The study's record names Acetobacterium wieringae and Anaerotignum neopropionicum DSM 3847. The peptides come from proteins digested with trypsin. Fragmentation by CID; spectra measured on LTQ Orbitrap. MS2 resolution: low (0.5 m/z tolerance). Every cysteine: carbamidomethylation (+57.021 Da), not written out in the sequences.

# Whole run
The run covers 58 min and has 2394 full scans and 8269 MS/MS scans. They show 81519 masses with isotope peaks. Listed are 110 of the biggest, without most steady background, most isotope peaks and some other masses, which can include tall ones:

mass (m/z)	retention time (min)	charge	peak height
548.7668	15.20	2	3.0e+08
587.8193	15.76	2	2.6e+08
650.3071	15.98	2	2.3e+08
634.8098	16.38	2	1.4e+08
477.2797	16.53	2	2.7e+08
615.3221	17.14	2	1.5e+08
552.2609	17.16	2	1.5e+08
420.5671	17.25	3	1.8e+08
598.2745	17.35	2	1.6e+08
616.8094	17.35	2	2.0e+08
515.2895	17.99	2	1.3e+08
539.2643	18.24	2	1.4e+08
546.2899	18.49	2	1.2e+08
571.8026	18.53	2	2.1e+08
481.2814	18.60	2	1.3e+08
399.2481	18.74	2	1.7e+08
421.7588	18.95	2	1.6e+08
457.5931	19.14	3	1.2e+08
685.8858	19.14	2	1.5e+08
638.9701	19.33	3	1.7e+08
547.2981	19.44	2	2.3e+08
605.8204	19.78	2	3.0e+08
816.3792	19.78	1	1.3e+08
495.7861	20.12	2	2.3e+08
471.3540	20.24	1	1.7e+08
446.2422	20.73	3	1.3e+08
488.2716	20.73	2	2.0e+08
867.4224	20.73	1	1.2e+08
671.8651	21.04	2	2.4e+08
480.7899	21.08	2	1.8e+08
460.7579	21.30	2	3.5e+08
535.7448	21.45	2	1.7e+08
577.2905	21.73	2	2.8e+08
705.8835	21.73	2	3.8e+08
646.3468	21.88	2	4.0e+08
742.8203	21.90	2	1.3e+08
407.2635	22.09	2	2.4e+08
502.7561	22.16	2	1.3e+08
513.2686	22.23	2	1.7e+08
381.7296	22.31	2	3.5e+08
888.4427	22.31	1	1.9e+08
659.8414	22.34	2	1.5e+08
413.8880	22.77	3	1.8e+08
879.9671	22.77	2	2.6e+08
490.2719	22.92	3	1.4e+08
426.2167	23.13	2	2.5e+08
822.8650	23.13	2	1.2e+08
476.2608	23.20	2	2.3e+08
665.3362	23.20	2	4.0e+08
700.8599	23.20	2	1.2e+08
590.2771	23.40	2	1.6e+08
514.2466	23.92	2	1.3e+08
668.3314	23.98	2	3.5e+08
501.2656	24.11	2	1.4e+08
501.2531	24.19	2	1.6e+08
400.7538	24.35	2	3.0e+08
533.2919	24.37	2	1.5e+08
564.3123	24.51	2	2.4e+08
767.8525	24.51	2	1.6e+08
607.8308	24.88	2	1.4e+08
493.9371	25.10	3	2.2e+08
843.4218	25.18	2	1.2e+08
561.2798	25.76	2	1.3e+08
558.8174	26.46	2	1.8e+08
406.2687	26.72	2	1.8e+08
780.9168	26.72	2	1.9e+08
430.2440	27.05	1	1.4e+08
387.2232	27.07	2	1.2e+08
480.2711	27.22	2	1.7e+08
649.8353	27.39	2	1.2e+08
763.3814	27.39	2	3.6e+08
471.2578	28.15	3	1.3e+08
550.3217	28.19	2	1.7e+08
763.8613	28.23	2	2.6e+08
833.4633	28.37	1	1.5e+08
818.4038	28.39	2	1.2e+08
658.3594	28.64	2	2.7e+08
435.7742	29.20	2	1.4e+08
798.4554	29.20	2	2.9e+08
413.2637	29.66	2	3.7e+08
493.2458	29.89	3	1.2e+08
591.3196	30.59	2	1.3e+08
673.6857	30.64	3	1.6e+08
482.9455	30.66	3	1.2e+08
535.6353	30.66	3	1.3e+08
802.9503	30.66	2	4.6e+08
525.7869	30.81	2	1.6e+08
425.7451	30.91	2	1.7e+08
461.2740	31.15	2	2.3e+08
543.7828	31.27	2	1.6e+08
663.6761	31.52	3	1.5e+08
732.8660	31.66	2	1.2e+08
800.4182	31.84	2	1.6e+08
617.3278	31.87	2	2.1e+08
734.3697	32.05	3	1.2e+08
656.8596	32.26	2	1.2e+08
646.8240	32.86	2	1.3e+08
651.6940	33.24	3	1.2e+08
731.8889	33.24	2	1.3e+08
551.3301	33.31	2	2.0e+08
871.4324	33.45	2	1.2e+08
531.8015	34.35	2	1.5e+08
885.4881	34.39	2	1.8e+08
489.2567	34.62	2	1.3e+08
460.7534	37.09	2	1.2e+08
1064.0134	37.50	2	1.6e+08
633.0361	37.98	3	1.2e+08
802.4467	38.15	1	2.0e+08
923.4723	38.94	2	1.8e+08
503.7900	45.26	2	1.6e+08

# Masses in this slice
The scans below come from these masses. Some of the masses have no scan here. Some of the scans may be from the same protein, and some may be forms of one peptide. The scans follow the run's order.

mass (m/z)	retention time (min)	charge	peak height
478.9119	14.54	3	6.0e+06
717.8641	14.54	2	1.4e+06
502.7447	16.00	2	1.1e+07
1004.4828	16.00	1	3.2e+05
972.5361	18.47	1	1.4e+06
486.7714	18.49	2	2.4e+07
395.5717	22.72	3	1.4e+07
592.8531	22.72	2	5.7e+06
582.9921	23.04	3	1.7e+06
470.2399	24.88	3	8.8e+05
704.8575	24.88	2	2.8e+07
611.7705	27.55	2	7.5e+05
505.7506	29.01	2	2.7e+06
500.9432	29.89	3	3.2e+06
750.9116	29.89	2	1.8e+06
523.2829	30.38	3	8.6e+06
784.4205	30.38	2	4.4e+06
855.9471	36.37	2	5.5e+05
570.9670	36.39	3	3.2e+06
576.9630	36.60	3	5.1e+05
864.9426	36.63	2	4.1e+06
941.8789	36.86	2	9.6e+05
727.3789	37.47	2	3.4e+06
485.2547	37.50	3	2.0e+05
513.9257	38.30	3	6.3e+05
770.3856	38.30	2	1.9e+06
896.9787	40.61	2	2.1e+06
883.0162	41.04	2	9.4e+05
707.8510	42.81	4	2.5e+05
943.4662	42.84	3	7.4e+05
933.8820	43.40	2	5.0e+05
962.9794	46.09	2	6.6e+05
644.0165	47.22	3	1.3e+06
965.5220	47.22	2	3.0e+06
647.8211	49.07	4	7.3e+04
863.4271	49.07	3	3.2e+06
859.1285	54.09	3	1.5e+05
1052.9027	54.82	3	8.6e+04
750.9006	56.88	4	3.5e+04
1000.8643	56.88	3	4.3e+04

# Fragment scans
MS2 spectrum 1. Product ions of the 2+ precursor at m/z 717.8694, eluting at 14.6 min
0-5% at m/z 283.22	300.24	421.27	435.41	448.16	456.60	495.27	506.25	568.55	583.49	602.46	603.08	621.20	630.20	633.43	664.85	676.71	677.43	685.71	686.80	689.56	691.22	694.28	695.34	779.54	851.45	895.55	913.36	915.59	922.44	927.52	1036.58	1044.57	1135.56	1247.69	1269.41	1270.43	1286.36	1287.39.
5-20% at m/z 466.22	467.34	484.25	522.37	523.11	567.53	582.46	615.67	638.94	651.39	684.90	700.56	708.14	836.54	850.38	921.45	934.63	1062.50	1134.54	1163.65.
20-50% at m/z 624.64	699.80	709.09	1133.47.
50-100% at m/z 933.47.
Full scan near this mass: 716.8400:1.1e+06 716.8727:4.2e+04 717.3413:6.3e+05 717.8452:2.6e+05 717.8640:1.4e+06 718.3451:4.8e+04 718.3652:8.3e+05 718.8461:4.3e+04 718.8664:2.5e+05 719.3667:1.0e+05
Marked peaks:
435.41: y(3)+ +PYR
522.37: y(4)+ +S
651.39: y(5)+ +E
779.54: y(6)+ +K
836.54: y(7)+ +G
933.47: y(8)+ +P
467.34: y(8)++
1062.50: y(9)+ +E
1163.65: y(10)+ +T
638.94: y(11)++ +L
689.56: y(12)++ +T
633.43: y(5)-H2O+
915.59: y(8)-H2O+
1044.57: y(9)-H2O+
523.11: y(9)-H2O++
484.25: b(5)-H2O+
895.55: b(9)-H2O+
709.09: p-H2O++
934.63: y(8)+ iso1
Interpretation: GTLTEPGKESPYR
Est. probability: 99%

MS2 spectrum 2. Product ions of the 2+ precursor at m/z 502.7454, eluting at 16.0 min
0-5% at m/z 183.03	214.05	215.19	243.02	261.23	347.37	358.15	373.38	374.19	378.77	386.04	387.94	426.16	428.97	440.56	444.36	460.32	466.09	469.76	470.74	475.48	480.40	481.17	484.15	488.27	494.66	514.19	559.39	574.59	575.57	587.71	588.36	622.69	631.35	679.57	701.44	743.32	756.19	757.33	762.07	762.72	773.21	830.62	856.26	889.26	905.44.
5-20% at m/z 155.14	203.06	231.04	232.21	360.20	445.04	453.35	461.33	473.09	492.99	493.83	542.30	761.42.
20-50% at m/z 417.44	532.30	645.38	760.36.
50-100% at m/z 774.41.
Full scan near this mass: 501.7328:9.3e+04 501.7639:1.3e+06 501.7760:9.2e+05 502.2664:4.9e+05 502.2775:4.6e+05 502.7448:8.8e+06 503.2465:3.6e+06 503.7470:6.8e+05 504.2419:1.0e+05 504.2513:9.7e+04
Marked peaks:
232.21: y(2)+ +GR
417.44: y(4)+ +GQ
532.30: y(5)+ +D
645.38: y(6)+ +I
774.41: y(7)+ +E
905.44: y(8)+ +M
453.35: y(8)++
231.04: b(2)+ +VM
588.36: b(5)+ +EID
215.19: y(2)-NH3+
514.19: y(5)-H2O+
203.06: a(2)+
360.20: b(3)+ or y(3)+
Interpretation: VMEIDGQGR
Est. probability: 99%

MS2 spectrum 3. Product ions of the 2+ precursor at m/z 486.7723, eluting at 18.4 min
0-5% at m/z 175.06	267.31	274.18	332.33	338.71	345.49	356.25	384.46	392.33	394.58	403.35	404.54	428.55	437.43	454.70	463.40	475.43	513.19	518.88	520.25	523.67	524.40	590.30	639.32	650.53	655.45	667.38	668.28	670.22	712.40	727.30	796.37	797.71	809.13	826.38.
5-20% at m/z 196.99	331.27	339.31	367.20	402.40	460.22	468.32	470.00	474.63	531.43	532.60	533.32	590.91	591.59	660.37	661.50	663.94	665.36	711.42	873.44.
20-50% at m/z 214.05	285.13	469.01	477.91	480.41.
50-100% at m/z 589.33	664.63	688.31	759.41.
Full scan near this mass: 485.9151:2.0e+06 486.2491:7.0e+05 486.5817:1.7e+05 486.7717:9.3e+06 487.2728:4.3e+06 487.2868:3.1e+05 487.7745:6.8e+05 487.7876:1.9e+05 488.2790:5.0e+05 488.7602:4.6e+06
Marked peaks:
460.22: y(4)+
589.33: y(5)+ +E
688.31: y(6)+ +V
759.41: y(7)+ +A
873.44: y(8)+ +N
214.05: b(2)+ +VN
285.13: b(3)+ +A
513.19: b(5)+ +VE
727.30: b(7)+ +DV
826.38: b(8)+ +V
196.99: b(2)-NH3+
367.20: b(4)-NH3+
356.25: a(4)+
477.91: p-H2O++
590.30: y(5)+ iso1
Interpretation: VNAVEDVVK
Est. probability: 99%

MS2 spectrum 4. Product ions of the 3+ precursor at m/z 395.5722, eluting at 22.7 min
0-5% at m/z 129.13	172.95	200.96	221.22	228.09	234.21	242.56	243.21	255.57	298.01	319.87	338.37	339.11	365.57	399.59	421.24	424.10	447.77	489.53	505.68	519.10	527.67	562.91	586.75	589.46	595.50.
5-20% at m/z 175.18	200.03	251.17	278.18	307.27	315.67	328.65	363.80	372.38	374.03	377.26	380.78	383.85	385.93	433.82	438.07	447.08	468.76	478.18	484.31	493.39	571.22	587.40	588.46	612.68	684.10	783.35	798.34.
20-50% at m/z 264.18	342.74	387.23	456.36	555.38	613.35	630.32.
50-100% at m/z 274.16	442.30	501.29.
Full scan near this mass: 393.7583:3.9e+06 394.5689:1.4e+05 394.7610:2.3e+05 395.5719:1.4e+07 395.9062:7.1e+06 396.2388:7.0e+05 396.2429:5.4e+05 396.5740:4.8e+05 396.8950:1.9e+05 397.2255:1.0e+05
Marked peaks:
175.18: y(1)+ +R
274.16: y(2)+ +V
387.23: y(3)+ +I
501.29: y(4)+ +N
251.17: y(4)++
630.32: y(5)+ +E
315.67: y(5)++
372.38: y(6)++ +I
493.39: y(8)++ +EI
200.03: b(2)+ +AK
442.30: b(4)+ +EI
555.38: b(5)+ +I
278.18: b(5)++
342.74: b(6)++ +E
798.34: b(7)+ +N
456.36: b(8)++ +I
484.31: y(4)-NH3+ or y(8)-H2O++
Interpretation: AKEIIENIVR
Est. probability: 99%

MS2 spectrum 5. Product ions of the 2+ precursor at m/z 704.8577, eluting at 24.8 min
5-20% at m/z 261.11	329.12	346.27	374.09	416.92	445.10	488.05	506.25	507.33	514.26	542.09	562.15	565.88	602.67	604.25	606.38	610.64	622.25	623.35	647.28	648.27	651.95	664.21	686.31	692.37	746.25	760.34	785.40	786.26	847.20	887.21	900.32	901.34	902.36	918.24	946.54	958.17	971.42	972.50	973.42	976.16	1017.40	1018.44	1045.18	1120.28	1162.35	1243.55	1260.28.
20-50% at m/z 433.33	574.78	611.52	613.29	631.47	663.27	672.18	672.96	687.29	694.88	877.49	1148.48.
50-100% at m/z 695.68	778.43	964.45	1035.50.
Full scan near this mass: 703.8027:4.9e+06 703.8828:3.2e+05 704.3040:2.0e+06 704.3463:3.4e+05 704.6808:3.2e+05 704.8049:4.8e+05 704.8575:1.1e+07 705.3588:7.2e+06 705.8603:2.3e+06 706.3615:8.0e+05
Marked peaks:
433.33: y(4)+
562.15: y(5)+ +E
663.27: y(6)+ +T
778.43: y(7)+ +D
877.49: y(8)+ +V
964.45: y(9)+ +S
1035.50: y(10)+ +A
1148.48: y(11)+ +I
574.78: y(11)++
648.27: y(12)++ +F
261.11: b(2)+ +IF
374.09: b(3)+ +I
445.10: b(4)+ +A
631.47: b(6)+ +SV
746.25: b(7)+ +D
329.12: y(3)-NH3+
760.34: y(7)-H2O+
946.54: y(9)-H2O+
1017.40: y(10)-H2O+
1018.44: y(10)-NH3+
514.26: b(5)-H2O+
613.29: b(6)-H2O+
346.27: y(3)+ or a(3)+
695.68: p-H2O++
664.21: y(6)+ iso1
Interpretation: IFIASVDTESGNR
Est. probability: 99%

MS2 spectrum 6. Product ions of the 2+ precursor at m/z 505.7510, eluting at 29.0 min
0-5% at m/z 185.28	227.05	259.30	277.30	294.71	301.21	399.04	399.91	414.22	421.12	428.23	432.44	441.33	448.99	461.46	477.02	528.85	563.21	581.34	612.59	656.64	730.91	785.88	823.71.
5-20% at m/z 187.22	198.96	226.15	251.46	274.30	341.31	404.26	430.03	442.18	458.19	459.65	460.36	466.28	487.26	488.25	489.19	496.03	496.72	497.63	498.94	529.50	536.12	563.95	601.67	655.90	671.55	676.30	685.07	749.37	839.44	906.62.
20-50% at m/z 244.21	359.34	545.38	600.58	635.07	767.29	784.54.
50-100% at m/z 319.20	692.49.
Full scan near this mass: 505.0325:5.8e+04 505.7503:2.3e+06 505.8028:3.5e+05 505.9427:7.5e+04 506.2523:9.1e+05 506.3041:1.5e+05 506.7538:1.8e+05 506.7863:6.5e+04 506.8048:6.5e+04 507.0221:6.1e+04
Marked peaks:
244.21: y(2)+ +PK
359.34: y(3)+ +D
458.19: y(4)+ +V
545.38: y(5)+ +S
692.49: y(6)+ +F
839.44: y(7)+ +F
319.20: b(3)+ +NGF
466.28: b(4)+ +F
767.29: b(7)+ +SVD
341.31: y(3)-H2O+
441.33: y(4)-NH3+
301.21: b(3)-H2O+
749.37: b(7)-H2O+
496.72: p-H2O++
Interpretation: NGFFSVDPK
Est. probability: 99%

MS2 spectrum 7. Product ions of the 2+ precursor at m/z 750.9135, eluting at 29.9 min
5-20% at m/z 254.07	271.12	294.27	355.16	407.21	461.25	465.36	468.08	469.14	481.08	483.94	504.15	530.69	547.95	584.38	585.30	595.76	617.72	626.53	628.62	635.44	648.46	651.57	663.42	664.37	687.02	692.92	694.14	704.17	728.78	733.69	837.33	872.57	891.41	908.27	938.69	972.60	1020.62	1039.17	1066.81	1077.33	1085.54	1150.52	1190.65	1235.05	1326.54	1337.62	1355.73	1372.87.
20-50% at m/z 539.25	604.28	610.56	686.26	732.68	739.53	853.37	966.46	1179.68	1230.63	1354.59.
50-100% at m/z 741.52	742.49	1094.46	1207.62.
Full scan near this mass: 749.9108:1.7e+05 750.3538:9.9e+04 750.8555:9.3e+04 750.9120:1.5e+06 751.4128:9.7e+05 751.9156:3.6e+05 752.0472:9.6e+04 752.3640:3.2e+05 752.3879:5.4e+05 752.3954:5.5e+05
Marked peaks:
294.27: y(2)+ +FK
407.21: y(3)+ +L
648.46: y(5)+ +LQ
891.41: y(7)+ +EN
1020.62: y(8)+ +E
1230.63: y(10)+ +PI
271.12: b(2)+ +NR
853.37: b(7)+
966.46: b(8)+ +L
483.94: b(8)++
1094.46: b(9)+ +Q
1207.62: b(10)+ +L
604.28: b(10)++
1354.59: b(11)+ +F
254.07: b(2)-NH3+
1190.65: b(10)-NH3+
1337.62: b(11)-NH3+
741.52: p-H2O++
1355.73: b(11)+ iso1
Interpretation: NRPIEENLQLFK
Est. probability: 99%

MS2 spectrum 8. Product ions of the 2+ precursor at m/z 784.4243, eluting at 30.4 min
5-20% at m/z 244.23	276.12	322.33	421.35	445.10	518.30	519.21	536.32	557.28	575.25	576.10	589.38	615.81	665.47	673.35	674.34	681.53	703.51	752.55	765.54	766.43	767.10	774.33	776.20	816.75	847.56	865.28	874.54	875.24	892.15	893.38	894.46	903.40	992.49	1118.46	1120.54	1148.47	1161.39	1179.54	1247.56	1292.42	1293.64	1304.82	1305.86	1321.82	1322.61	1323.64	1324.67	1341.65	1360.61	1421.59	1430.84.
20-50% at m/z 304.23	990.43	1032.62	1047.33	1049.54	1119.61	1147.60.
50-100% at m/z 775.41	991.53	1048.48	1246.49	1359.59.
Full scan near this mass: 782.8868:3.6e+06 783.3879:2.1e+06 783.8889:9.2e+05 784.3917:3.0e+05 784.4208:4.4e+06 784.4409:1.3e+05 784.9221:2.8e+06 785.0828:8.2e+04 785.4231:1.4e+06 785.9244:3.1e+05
Marked peaks:
276.12: y(2)+ +EK
589.38: y(5)+ +SLI
703.51: y(6)+ +N
903.40: y(8)+ +SI
1032.62: y(9)+ +E
1147.60: y(10)+ +D
1246.49: y(11)+ +V
1359.59: y(12)+ +I
1430.84: y(13)+ +A
322.33: b(3)+ +HAI
421.35: b(4)+ +V
536.32: b(5)+ +D
865.28: b(8)+ +ESI
1179.54: b(11)+ +NSL
1292.42: b(12)+ +I
1421.59: b(13)+ +E
1341.65: y(12)-H2O+
304.23: b(3)-H2O+
518.30: b(5)-H2O+
1048.48: b(10)-H2O+
1161.39: b(11)-H2O+
775.41: p-H2O++
519.21: b(5)-H2O+ iso1
1049.54: b(10)-H2O+ iso1
1148.47: y(10)+ iso1
1247.56: y(11)+ iso1
1360.61: y(12)+ iso1
Interpretation: HAIVDESINSLIEK
Est. probability: 99%

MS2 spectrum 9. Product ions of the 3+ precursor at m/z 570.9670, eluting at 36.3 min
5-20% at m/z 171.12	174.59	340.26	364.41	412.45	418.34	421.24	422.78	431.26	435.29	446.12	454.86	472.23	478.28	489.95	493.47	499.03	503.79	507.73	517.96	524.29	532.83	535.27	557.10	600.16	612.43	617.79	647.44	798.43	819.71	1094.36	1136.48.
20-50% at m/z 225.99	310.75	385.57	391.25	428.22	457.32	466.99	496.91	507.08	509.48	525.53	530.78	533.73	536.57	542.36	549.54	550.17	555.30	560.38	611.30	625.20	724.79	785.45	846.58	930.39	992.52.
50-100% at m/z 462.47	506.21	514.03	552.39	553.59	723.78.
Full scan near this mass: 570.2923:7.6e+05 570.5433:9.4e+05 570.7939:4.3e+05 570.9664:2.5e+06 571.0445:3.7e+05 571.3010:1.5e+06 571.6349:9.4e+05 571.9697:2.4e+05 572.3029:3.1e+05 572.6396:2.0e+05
Marked peaks:
391.25: y(3)+ +ESR
462.47: y(4)+ +A
532.83: y(9)++
617.79: y(11)++ +GI
533.73: y(14)+++ +HIL
364.41: b(3)+ +LHI
647.44: b(6)+ +LGI
1136.48: b(10)+
625.20: b(11)++ +I
Interpretation: LHILGIMNDEIAESR
Est. probability: 85%

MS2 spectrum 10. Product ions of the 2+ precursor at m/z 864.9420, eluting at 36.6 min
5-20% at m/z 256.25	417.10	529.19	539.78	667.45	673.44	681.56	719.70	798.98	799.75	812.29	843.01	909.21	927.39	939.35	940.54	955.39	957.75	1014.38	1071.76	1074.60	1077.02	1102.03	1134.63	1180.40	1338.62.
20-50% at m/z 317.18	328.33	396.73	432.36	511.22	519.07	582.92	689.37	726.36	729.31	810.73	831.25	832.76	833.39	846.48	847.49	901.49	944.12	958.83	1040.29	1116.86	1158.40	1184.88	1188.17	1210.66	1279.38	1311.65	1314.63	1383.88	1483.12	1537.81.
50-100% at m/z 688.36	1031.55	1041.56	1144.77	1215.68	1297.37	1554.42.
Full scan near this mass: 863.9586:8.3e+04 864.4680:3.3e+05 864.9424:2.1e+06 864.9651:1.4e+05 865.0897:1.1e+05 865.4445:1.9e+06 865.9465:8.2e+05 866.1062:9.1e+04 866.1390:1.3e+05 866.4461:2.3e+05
Marked peaks:
317.18: y(3)+ +AAR
432.36: y(4)+ +D
901.49: y(8)+
958.83: y(9)+ +G
1144.77: y(11)+ +GE
1215.68: y(12)+ +A
1314.63: y(13)+ +V
1071.76: b(11)+
1537.81: b(16)-NH3+
Interpretation: SVDLVAGEGENLLDAAR
Est. probability: 99%

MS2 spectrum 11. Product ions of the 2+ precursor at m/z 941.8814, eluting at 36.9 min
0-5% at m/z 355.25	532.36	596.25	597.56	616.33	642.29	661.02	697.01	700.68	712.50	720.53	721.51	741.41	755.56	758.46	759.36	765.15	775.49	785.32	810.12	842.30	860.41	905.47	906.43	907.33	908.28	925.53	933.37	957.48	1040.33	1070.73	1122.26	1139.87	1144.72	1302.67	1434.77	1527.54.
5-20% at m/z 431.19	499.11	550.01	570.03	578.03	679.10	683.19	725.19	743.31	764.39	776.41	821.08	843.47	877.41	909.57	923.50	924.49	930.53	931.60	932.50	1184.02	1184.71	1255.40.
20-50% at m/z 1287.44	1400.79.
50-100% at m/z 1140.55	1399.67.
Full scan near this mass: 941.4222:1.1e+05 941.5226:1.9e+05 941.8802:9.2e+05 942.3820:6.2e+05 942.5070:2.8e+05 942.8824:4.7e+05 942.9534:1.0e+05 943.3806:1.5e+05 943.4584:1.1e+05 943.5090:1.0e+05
Marked peaks:
683.19: y(5)+
843.47: y(6)+ +C
930.53: y(7)+ +S
1140.55: y(9)+ +PL
1287.44: y(10)+ +F
1434.77: y(11)+ +F
775.49: y(12)++ +D
877.41: y(14)++ +GM[Oxidation]
596.25: b(5)+
743.31: b(6)+ +F
1040.33: b(9)+ +PLS
431.19: b(4)-H2O+
578.03: b(5)-H2O+
725.19: b(6)-H2O+
Interpretation: EGM[Oxidation]DFFPLSCDYEEK
Est. probability: 99%

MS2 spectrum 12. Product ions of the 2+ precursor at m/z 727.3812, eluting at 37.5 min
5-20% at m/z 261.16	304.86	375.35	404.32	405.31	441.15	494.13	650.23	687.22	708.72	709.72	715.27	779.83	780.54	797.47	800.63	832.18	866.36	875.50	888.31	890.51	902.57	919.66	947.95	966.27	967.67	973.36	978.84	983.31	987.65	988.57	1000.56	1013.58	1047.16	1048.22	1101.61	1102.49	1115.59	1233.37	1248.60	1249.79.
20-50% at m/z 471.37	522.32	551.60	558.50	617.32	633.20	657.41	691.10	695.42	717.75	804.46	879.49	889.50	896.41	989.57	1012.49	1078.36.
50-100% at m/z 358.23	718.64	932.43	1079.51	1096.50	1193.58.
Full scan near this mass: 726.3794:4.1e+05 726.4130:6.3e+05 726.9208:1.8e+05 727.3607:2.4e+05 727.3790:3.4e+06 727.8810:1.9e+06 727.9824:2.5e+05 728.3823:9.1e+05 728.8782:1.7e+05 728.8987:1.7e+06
Marked peaks:
358.23: y(4)+
471.37: y(5)+ +L
558.50: y(6)+ +S
657.41: y(7)+ +V
804.46: y(8)+ +F
875.50: y(9)+ +A
932.43: y(10)+ +G
1079.51: y(11)+ +F
1193.58: y(12)+ +N
522.32: b(4)+
650.23: b(6)+ +GA
797.47: b(7)+ +F
896.41: b(8)+ +V
983.31: b(9)+ +S
1096.50: b(10)+ +L
633.20: b(6)-NH3+
261.16: y(3)+ or b(2)+
718.64: p-H2O++
Interpretation: IM[Oxidation]NFGAFVSLPGGK
Est. probability: 99%

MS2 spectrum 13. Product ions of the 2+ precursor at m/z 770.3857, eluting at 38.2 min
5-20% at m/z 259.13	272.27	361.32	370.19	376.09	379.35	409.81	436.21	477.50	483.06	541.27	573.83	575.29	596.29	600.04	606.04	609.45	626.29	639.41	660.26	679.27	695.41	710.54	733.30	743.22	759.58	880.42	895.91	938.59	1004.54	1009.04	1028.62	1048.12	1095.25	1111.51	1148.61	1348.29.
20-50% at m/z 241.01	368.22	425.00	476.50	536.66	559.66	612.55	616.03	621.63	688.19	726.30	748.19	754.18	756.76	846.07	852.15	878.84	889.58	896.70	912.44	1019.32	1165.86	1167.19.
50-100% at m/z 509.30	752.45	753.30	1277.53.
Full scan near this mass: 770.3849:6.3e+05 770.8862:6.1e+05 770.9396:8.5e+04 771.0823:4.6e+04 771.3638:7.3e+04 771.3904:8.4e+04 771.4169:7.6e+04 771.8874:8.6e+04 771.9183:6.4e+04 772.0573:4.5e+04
Marked peaks:
476.50: y(4)+
660.26: y(6)+ +IA
889.58: y(8)+ +TQ
1165.86: y(10)+ +FE
752.45: b(6)+
880.42: b(7)+ +Q
1277.53: b(11)+
1148.61: y(10)-NH3+
688.19: b(12)++ or y(12)-H2O++
477.50: y(4)+ iso1
Interpretation: M[Oxidation]NIFETQIAGRPF
Est. probability: 95%

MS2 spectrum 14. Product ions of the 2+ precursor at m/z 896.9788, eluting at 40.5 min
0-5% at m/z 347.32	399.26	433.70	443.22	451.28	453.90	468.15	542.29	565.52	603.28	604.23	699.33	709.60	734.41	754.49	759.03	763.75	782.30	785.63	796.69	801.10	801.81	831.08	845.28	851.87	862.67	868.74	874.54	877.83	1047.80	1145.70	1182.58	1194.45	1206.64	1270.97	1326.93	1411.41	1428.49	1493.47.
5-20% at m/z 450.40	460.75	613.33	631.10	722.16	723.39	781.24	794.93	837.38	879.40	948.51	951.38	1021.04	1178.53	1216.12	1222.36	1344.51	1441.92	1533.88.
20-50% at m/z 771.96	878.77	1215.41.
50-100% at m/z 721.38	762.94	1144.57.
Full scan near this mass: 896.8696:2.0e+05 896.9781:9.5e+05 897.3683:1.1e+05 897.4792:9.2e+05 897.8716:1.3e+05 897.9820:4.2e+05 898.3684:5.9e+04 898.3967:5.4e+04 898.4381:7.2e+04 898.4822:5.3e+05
Marked peaks:
347.32: y(3)+ +SLK
948.51: y(8)+
1144.57: y(10)+ +PV
1215.41: y(11)+ +A
1441.92: y(13)+ +PE
721.38: y(13)++
771.96: y(14)++ +T
845.28: b(8)+
1533.88: b(14)+
542.29: y(5)-NH3+
762.94: y(14)-H2O++
631.10: b(6)-H2O+
1145.70: y(10)+ iso1
Interpretation: YSTPEAPVFNQIVSLK
Est. probability: 99%

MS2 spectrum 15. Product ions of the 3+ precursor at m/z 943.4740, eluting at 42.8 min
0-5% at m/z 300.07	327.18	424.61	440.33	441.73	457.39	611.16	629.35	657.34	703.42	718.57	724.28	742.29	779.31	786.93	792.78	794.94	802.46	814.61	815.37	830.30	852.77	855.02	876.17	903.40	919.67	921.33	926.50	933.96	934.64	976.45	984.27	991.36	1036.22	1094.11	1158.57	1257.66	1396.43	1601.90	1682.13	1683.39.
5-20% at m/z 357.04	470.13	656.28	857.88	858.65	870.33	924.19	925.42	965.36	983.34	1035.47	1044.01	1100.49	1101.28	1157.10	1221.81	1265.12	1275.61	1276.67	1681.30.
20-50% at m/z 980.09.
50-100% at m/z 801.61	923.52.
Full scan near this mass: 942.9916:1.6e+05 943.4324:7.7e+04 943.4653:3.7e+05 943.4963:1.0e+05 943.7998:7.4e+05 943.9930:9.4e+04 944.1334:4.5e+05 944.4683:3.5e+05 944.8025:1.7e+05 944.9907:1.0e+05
Marked peaks:
794.94: y(14)++
923.52: y(16)++ +PC
980.09: y(17)++ +L
1044.01: y(18)++ +Q
1100.49: y(19)++ +I
1157.10: y(20)++ +I
1221.81: y(21)++ +E
1265.12: y(22)++ +S
300.07: b(2)+ +LW
629.35: b(5)+ +SEI
742.29: b(6)+ +I
870.33: b(7)+ +Q
983.34: b(8)+ or b(17)-H2O++
1035.47: y(18)-NH3++ or y(18)-H2O++
Interpretation: LWSEIIQLPCPSIEDNSADEDRLK
Est. probability: 90%

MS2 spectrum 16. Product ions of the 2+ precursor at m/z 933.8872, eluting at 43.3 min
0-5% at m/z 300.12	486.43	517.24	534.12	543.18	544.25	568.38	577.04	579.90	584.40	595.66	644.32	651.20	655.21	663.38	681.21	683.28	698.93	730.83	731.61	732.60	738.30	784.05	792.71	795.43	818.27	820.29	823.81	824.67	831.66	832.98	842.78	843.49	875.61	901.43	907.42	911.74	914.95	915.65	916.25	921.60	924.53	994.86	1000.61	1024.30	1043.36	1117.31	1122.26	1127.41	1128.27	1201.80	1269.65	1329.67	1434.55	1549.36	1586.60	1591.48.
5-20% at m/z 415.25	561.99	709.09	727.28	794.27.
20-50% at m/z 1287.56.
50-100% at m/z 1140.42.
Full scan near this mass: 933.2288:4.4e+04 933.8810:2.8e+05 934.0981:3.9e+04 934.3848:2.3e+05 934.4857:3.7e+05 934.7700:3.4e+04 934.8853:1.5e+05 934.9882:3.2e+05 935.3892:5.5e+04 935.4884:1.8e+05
Relative to scan 11, the neutral mass is about 15.99 Da lighter. Recurring here: that scan's y(5)+, y(9)+ and y(10)+. Moved by the same mass: that scan's b(6)+ to 727.28.
Marked peaks:
683.28: y(5)+
1140.42: y(9)+
1287.56: y(10)+ +F
727.28: b(6)+
1591.48: b(13)+
415.25: b(4)-H2O+
561.99: y(9)-H2O++ or b(5)-H2O+
Interpretation: EGMDFFPLSCDYEEK
Est. probability: 99%

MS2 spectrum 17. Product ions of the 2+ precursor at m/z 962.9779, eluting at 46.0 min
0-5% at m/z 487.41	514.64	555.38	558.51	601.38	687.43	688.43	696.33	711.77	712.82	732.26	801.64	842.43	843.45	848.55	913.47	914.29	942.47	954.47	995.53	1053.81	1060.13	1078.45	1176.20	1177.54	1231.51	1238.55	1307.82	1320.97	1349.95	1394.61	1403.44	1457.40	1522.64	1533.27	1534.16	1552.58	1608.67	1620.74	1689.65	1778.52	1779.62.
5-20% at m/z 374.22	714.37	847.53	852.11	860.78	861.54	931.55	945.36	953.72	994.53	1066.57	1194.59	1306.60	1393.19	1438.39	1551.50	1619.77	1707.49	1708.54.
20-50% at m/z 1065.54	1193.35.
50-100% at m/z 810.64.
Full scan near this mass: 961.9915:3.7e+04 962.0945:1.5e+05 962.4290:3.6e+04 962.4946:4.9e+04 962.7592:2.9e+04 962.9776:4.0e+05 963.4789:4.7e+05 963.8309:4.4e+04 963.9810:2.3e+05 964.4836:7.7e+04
Marked peaks:
374.22: y(4)+
487.41: y(5)+ +I
558.51: y(6)+ +A
687.43: y(7)+ +E
847.53: y(8)+ +C
994.53: y(9)+ +F
1065.54: y(10)+ +A
1193.35: y(11)+ +Q
1306.60: y(12)+ +I
1522.64: y(14)+ +ES
1619.77: y(15)+ +P
810.64: y(15)++
860.78: y(16)++ +T
732.26: b(7)+
931.55: b(9)+ +QA
1078.45: b(10)+ +F
1238.55: b(11)+ +C
1551.50: b(14)+ +EAI
1608.67: b(15)+ +G
1707.49: b(16)+ +V
852.11: y(16)-H2O++
601.38: b(6)-H2O+
714.37: b(7)-H2O+
842.43: b(8)-H2O+
913.47: b(9)-H2O+
914.29: b(9)-NH3+
1689.65: b(16)-H2O+
953.72: p-H2O++
688.43: y(7)+ iso1
848.55: y(8)+ iso1
995.53: y(9)+ iso1
1066.57: y(10)+ iso1
1552.58: b(14)+ iso1
1620.74: y(15)+ iso1
1708.54: b(16)+ iso1
Interpretation: GFTPESIQAFCEAIGVAK
Est. probability: 99%

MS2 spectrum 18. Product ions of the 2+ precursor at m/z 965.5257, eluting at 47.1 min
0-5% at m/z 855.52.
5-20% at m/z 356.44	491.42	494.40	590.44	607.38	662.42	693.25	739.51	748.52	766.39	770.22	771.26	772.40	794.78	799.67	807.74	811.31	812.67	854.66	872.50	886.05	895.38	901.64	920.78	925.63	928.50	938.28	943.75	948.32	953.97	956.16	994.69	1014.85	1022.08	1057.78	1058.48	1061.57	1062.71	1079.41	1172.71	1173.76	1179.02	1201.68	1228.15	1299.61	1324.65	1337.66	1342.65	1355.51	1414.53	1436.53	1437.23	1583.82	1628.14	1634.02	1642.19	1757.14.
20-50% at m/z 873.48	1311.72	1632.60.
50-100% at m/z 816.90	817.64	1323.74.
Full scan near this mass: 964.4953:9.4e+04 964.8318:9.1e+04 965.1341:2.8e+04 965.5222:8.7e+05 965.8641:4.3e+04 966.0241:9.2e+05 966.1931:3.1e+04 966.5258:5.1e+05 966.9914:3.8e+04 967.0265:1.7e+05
Marked peaks:
766.39: y(6)+
895.38: y(7)+ +E
1323.74: y(11)+
662.42: y(11)++
1436.53: y(12)+ +L
1632.60: y(14)+ +PV
816.90: y(14)++
873.48: y(15)++ +I
494.40: b(5)+
607.38: b(6)+ +L
1311.72: b(12)+
748.52: y(6)-H2O+
590.44: b(6)-NH3+
1324.65: y(11)+ iso1
Interpretation: ALIPVLPSEDEFPYAIR
Est. probability: 99%

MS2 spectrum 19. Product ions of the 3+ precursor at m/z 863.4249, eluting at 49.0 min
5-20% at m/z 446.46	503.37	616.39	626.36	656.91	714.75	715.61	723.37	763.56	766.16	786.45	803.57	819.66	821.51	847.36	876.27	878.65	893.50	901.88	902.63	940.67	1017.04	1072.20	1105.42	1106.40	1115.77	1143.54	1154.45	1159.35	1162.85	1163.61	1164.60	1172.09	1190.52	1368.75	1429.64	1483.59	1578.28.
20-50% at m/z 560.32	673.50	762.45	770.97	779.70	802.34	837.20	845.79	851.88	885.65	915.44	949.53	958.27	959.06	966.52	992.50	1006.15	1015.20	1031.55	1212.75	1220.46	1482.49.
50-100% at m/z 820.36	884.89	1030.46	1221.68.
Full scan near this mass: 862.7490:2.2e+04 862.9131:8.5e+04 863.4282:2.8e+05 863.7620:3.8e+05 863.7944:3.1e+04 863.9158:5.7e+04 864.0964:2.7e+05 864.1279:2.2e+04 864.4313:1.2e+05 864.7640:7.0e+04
Marked peaks:
446.46: y(4)+
560.32: y(5)+ +N
673.50: y(6)+ +L
786.45: y(7)+ +I
915.44: y(8)+ +E
1030.46: y(9)+ +D
1143.54: y(10)+ +I
1429.64: y(13)+ +GND
715.61: y(13)++
779.70: y(14)++ +Q
884.89: y(16)++ +PN
966.52: y(17)++ +Y
1017.04: y(18)++ +T
1190.52: y(21)++ +FAE
820.36: b(7)+
1159.35: b(10)+ +PNQ
723.37: b(13)++ +GND
901.88: b(16)++ +IDE
1015.20: b(18)++ +IL
1072.20: b(19)++ +N
1115.77: b(20)++ +S
1172.09: b(21)++ +L
1221.68: b(22)++ +V
802.34: b(7)-H2O+
656.91: b(12)-H2O++
949.53: b(17)-H2O++
1006.15: b(18)-H2O++
1212.75: b(22)-H2O++
821.51: b(7)+ iso1
Interpretation: AHFAETYPNQGNDIDEILNSLVK
Est. probability: 99%

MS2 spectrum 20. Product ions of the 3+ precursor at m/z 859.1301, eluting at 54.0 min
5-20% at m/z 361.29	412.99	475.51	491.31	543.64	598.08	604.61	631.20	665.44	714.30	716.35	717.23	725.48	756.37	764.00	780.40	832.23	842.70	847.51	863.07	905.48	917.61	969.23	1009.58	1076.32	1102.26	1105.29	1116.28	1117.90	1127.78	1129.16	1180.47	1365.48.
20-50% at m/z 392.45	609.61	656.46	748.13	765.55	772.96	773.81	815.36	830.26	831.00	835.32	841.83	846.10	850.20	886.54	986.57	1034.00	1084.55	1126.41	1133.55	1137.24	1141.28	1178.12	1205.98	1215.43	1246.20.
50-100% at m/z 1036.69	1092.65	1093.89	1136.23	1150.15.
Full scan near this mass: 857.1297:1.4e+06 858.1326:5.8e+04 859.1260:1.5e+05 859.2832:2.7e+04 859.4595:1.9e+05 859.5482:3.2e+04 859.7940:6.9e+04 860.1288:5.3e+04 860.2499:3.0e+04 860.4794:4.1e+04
Marked peaks:
392.45: y(4)+
491.31: y(5)+ +V
604.61: y(6)+ +I
917.61: y(9)+ +LSL
1133.55: y(11)+ +SE
831.00: y(15)++
1036.69: y(19)++
1093.89: y(20)++ +N
1150.15: y(21)++ +I
665.44: b(11)++
765.55: b(13)++ +IS
830.26: b(14)++ +E
886.54: b(15)++ +L
986.57: b(17)++ +SL
1092.65: b(19)++ +IV
1136.23: b(20)++ +S
1215.43: b(22)++ +GT
656.46: b(11)-H2O++
756.37: b(13)-H2O++
1034.00: b(18)-H2O++
Interpretation: YIINPNEAEREISELSLIVSGTK
Est. probability: 99%

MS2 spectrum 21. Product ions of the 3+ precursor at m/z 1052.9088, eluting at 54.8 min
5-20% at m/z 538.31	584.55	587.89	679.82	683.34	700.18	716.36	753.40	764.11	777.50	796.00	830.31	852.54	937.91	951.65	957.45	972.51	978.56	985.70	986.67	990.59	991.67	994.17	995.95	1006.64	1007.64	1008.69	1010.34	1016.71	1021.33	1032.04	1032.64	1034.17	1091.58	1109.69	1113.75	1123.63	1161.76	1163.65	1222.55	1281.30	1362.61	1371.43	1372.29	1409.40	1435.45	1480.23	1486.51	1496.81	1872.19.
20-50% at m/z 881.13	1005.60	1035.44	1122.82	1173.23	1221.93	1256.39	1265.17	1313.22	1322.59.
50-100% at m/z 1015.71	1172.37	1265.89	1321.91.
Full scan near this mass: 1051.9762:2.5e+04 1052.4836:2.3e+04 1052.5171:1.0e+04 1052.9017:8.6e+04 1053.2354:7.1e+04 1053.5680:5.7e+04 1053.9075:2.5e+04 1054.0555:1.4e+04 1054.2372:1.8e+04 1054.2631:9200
Marked peaks:
1005.60: y(9)+
852.54: y(15)++
881.13: y(16)++ +G
587.89: y(16)+++
937.91: y(17)++ +L
1015.71: y(19)++ +GV
1122.82: y(21)++ +TL
1172.37: y(22)++ +V
1221.93: y(23)++ +V
1265.17: y(24)++ +S
1321.91: y(25)++ +L
1371.43: y(26)++ +V
1435.45: y(27)++ +Q
957.45: y(27)+++
1034.17: y(29)+++ +ET
1161.76: b(23)++
1113.75: y(21)-H2O++
1256.39: y(24)-H2O++
1109.69: b(11)-H2O+
1006.64: y(9)+ iso1
Interpretation: GETQVLSVVTLGVLGDVQKLDGLSNEDSKR
Est. probability: 90%

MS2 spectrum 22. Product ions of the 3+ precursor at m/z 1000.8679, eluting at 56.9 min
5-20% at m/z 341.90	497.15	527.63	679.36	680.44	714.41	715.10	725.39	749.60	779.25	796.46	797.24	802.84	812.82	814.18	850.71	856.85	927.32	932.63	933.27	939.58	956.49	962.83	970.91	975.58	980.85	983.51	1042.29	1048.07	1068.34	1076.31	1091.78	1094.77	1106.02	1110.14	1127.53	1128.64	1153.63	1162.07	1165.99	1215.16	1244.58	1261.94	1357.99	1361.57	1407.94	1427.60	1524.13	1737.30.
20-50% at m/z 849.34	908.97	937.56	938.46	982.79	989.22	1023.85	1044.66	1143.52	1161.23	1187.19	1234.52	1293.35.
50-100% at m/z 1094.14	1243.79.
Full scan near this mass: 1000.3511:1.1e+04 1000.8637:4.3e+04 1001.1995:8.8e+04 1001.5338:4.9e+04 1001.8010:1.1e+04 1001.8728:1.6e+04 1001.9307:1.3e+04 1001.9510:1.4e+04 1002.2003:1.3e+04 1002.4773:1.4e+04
Compared with scan 21, the neutral mass is about 156.12 Da lighter. Shifted by that mass, divided by the ion's charge: scan 21's y(9)+ to 849.34 (y(8)+ here), y(16)++ to 802.84 (y(15)++ here), y(19)++ to 937.56 (y(18)++ here), y(21)++ to 1044.66 (y(20)++ here), y(22)++ to 1094.14 (y(21)++ here).
Marked peaks:
679.36: y(6)+
849.34: y(8)+ +GL
802.84: y(15)++
908.97: y(17)++ +VL
937.56: y(18)++ +G
1044.66: y(20)++ +TL
1094.14: y(21)++ +V
1143.52: y(22)++ +V
1187.19: y(23)++ +S
1243.79: y(24)++ +L
1293.35: y(25)++ +V
1407.94: y(27)++ +TQ
1127.53: b(11)+
962.83: b(19)++
1427.60: b(28)++
497.15: b(5)-H2O+
796.46: b(8)-H2O+
680.44: y(6)+ iso1
1128.64: b(11)+ iso1
Interpretation: GETQVLSVVTLGVLGDVQKLDGLSNEDSK
Est. probability: 99%

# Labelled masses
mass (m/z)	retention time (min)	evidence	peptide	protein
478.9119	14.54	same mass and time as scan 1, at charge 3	GTLTEPGKESPYR	Glutamine--tRNA ligase (A0A5D0WJZ3)
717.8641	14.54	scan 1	GTLTEPGKESPYR	Glutamine--tRNA ligase (A0A5D0WJZ3)
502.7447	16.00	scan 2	VMEIDGQGR	pnp
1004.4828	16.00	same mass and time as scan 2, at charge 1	VMEIDGQGR	pnp
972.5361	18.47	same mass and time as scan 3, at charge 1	VNAVEDVVK	pnp
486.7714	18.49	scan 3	VNAVEDVVK	pnp
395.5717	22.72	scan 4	AKEIIENIVR	pnp
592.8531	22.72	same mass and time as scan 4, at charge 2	AKEIIENIVR	pnp
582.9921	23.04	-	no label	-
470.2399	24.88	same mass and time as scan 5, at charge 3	IFIASVDTESGNR	pnp
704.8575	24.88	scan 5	IFIASVDTESGNR	pnp
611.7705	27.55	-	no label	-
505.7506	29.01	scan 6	NGFFSVDPK	Glutamine--tRNA ligase (A0A5D0WJZ3)
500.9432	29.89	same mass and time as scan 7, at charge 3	NRPIEENLQLFK	Glutamine--tRNA ligase (A0A5D0WJZ3)
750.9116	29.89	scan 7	NRPIEENLQLFK	Glutamine--tRNA ligase (A0A5D0WJZ3)
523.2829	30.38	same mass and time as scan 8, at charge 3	HAIVDESINSLIEK	ASKHA domain-containing protein (A0ABY6HEV3)
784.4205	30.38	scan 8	HAIVDESINSLIEK	ASKHA domain-containing protein (A0ABY6HEV3)
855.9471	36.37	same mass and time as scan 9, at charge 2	LHILGIMNDEIAESR	pnp
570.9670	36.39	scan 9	LHILGIMNDEIAESR	pnp
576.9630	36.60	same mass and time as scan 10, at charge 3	SVDLVAGEGENLLDAAR	ASKHA domain-containing protein (A0ABY6HEV3)
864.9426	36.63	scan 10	SVDLVAGEGENLLDAAR	ASKHA domain-containing protein (A0ABY6HEV3)
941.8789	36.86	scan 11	EGM[Oxidation]DFFPLSCDYEEK	pnp
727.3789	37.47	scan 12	IM[Oxidation]NFGAFVSLPGGK	pnp
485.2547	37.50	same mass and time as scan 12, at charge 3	IM[Oxidation]NFGAFVSLPGGK	pnp
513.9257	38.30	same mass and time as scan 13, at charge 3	M[Oxidation]NIFETQIAGRPF	pnp
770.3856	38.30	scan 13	M[Oxidation]NIFETQIAGRPF	pnp
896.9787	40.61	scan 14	YSTPEAPVFNQIVSLK	Glutamine--tRNA ligase (A0A5D0WJZ3)
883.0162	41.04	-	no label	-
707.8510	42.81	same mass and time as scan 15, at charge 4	LWSEIIQLPCPSIEDNSADEDRLK	ASKHA domain-containing protein (A0ABY6HEV3)
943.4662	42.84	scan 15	LWSEIIQLPCPSIEDNSADEDRLK	ASKHA domain-containing protein (A0ABY6HEV3)
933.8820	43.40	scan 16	EGMDFFPLSCDYEEK	pnp
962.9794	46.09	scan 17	GFTPESIQAFCEAIGVAK	Glutamine--tRNA ligase (A0A5D0WJZ3)
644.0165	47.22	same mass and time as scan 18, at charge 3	ALIPVLPSEDEFPYAIR	pnp
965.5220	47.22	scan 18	ALIPVLPSEDEFPYAIR	pnp
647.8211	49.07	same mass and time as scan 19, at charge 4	AHFAETYPNQGNDIDEILNSLVK	pnp
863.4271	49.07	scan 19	AHFAETYPNQGNDIDEILNSLVK	pnp
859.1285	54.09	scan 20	YIINPNEAEREISELSLIVSGTK	pnp
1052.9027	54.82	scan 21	GETQVLSVVTLGVLGDVQKLDGLSNEDSKR	pnp
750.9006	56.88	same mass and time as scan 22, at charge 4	GETQVLSVVTLGVLGDVQKLDGLSNEDSK	pnp
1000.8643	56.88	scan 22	GETQVLSVVTLGVLGDVQKLDGLSNEDSK	pnp

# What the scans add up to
- Scans 1, 6, 7, 14 and 17: 5 peptides of Glutamine--tRNA ligase (FXB42_09865, A0A5D0WJZ3). These scans cover residues 136-160, 304-321 and 525-549 of its 556 residues.
- Scans 2, 3, 4, 5, 9, 11, 12, 13, 16, 18, 19, 20, 21 and 22: 13 peptides of Polyribonucleotide nucleotidyltransferase (pnp, A0A1F2PEK1). These scans cover residues 1-13, 49-63, 158-180, 276-298, 342-371, 406-422, 527-541, 591-613, 628-641, 655-663 and 672-680 of its 692 residues.
- Scans 8, 10 and 15: 3 peptides of ASKHA domain-containing protein (LNN31_14590, A0ABY6HEV3). These scans cover residues 13-29, 132-155 and 273-286 of its 641 residues.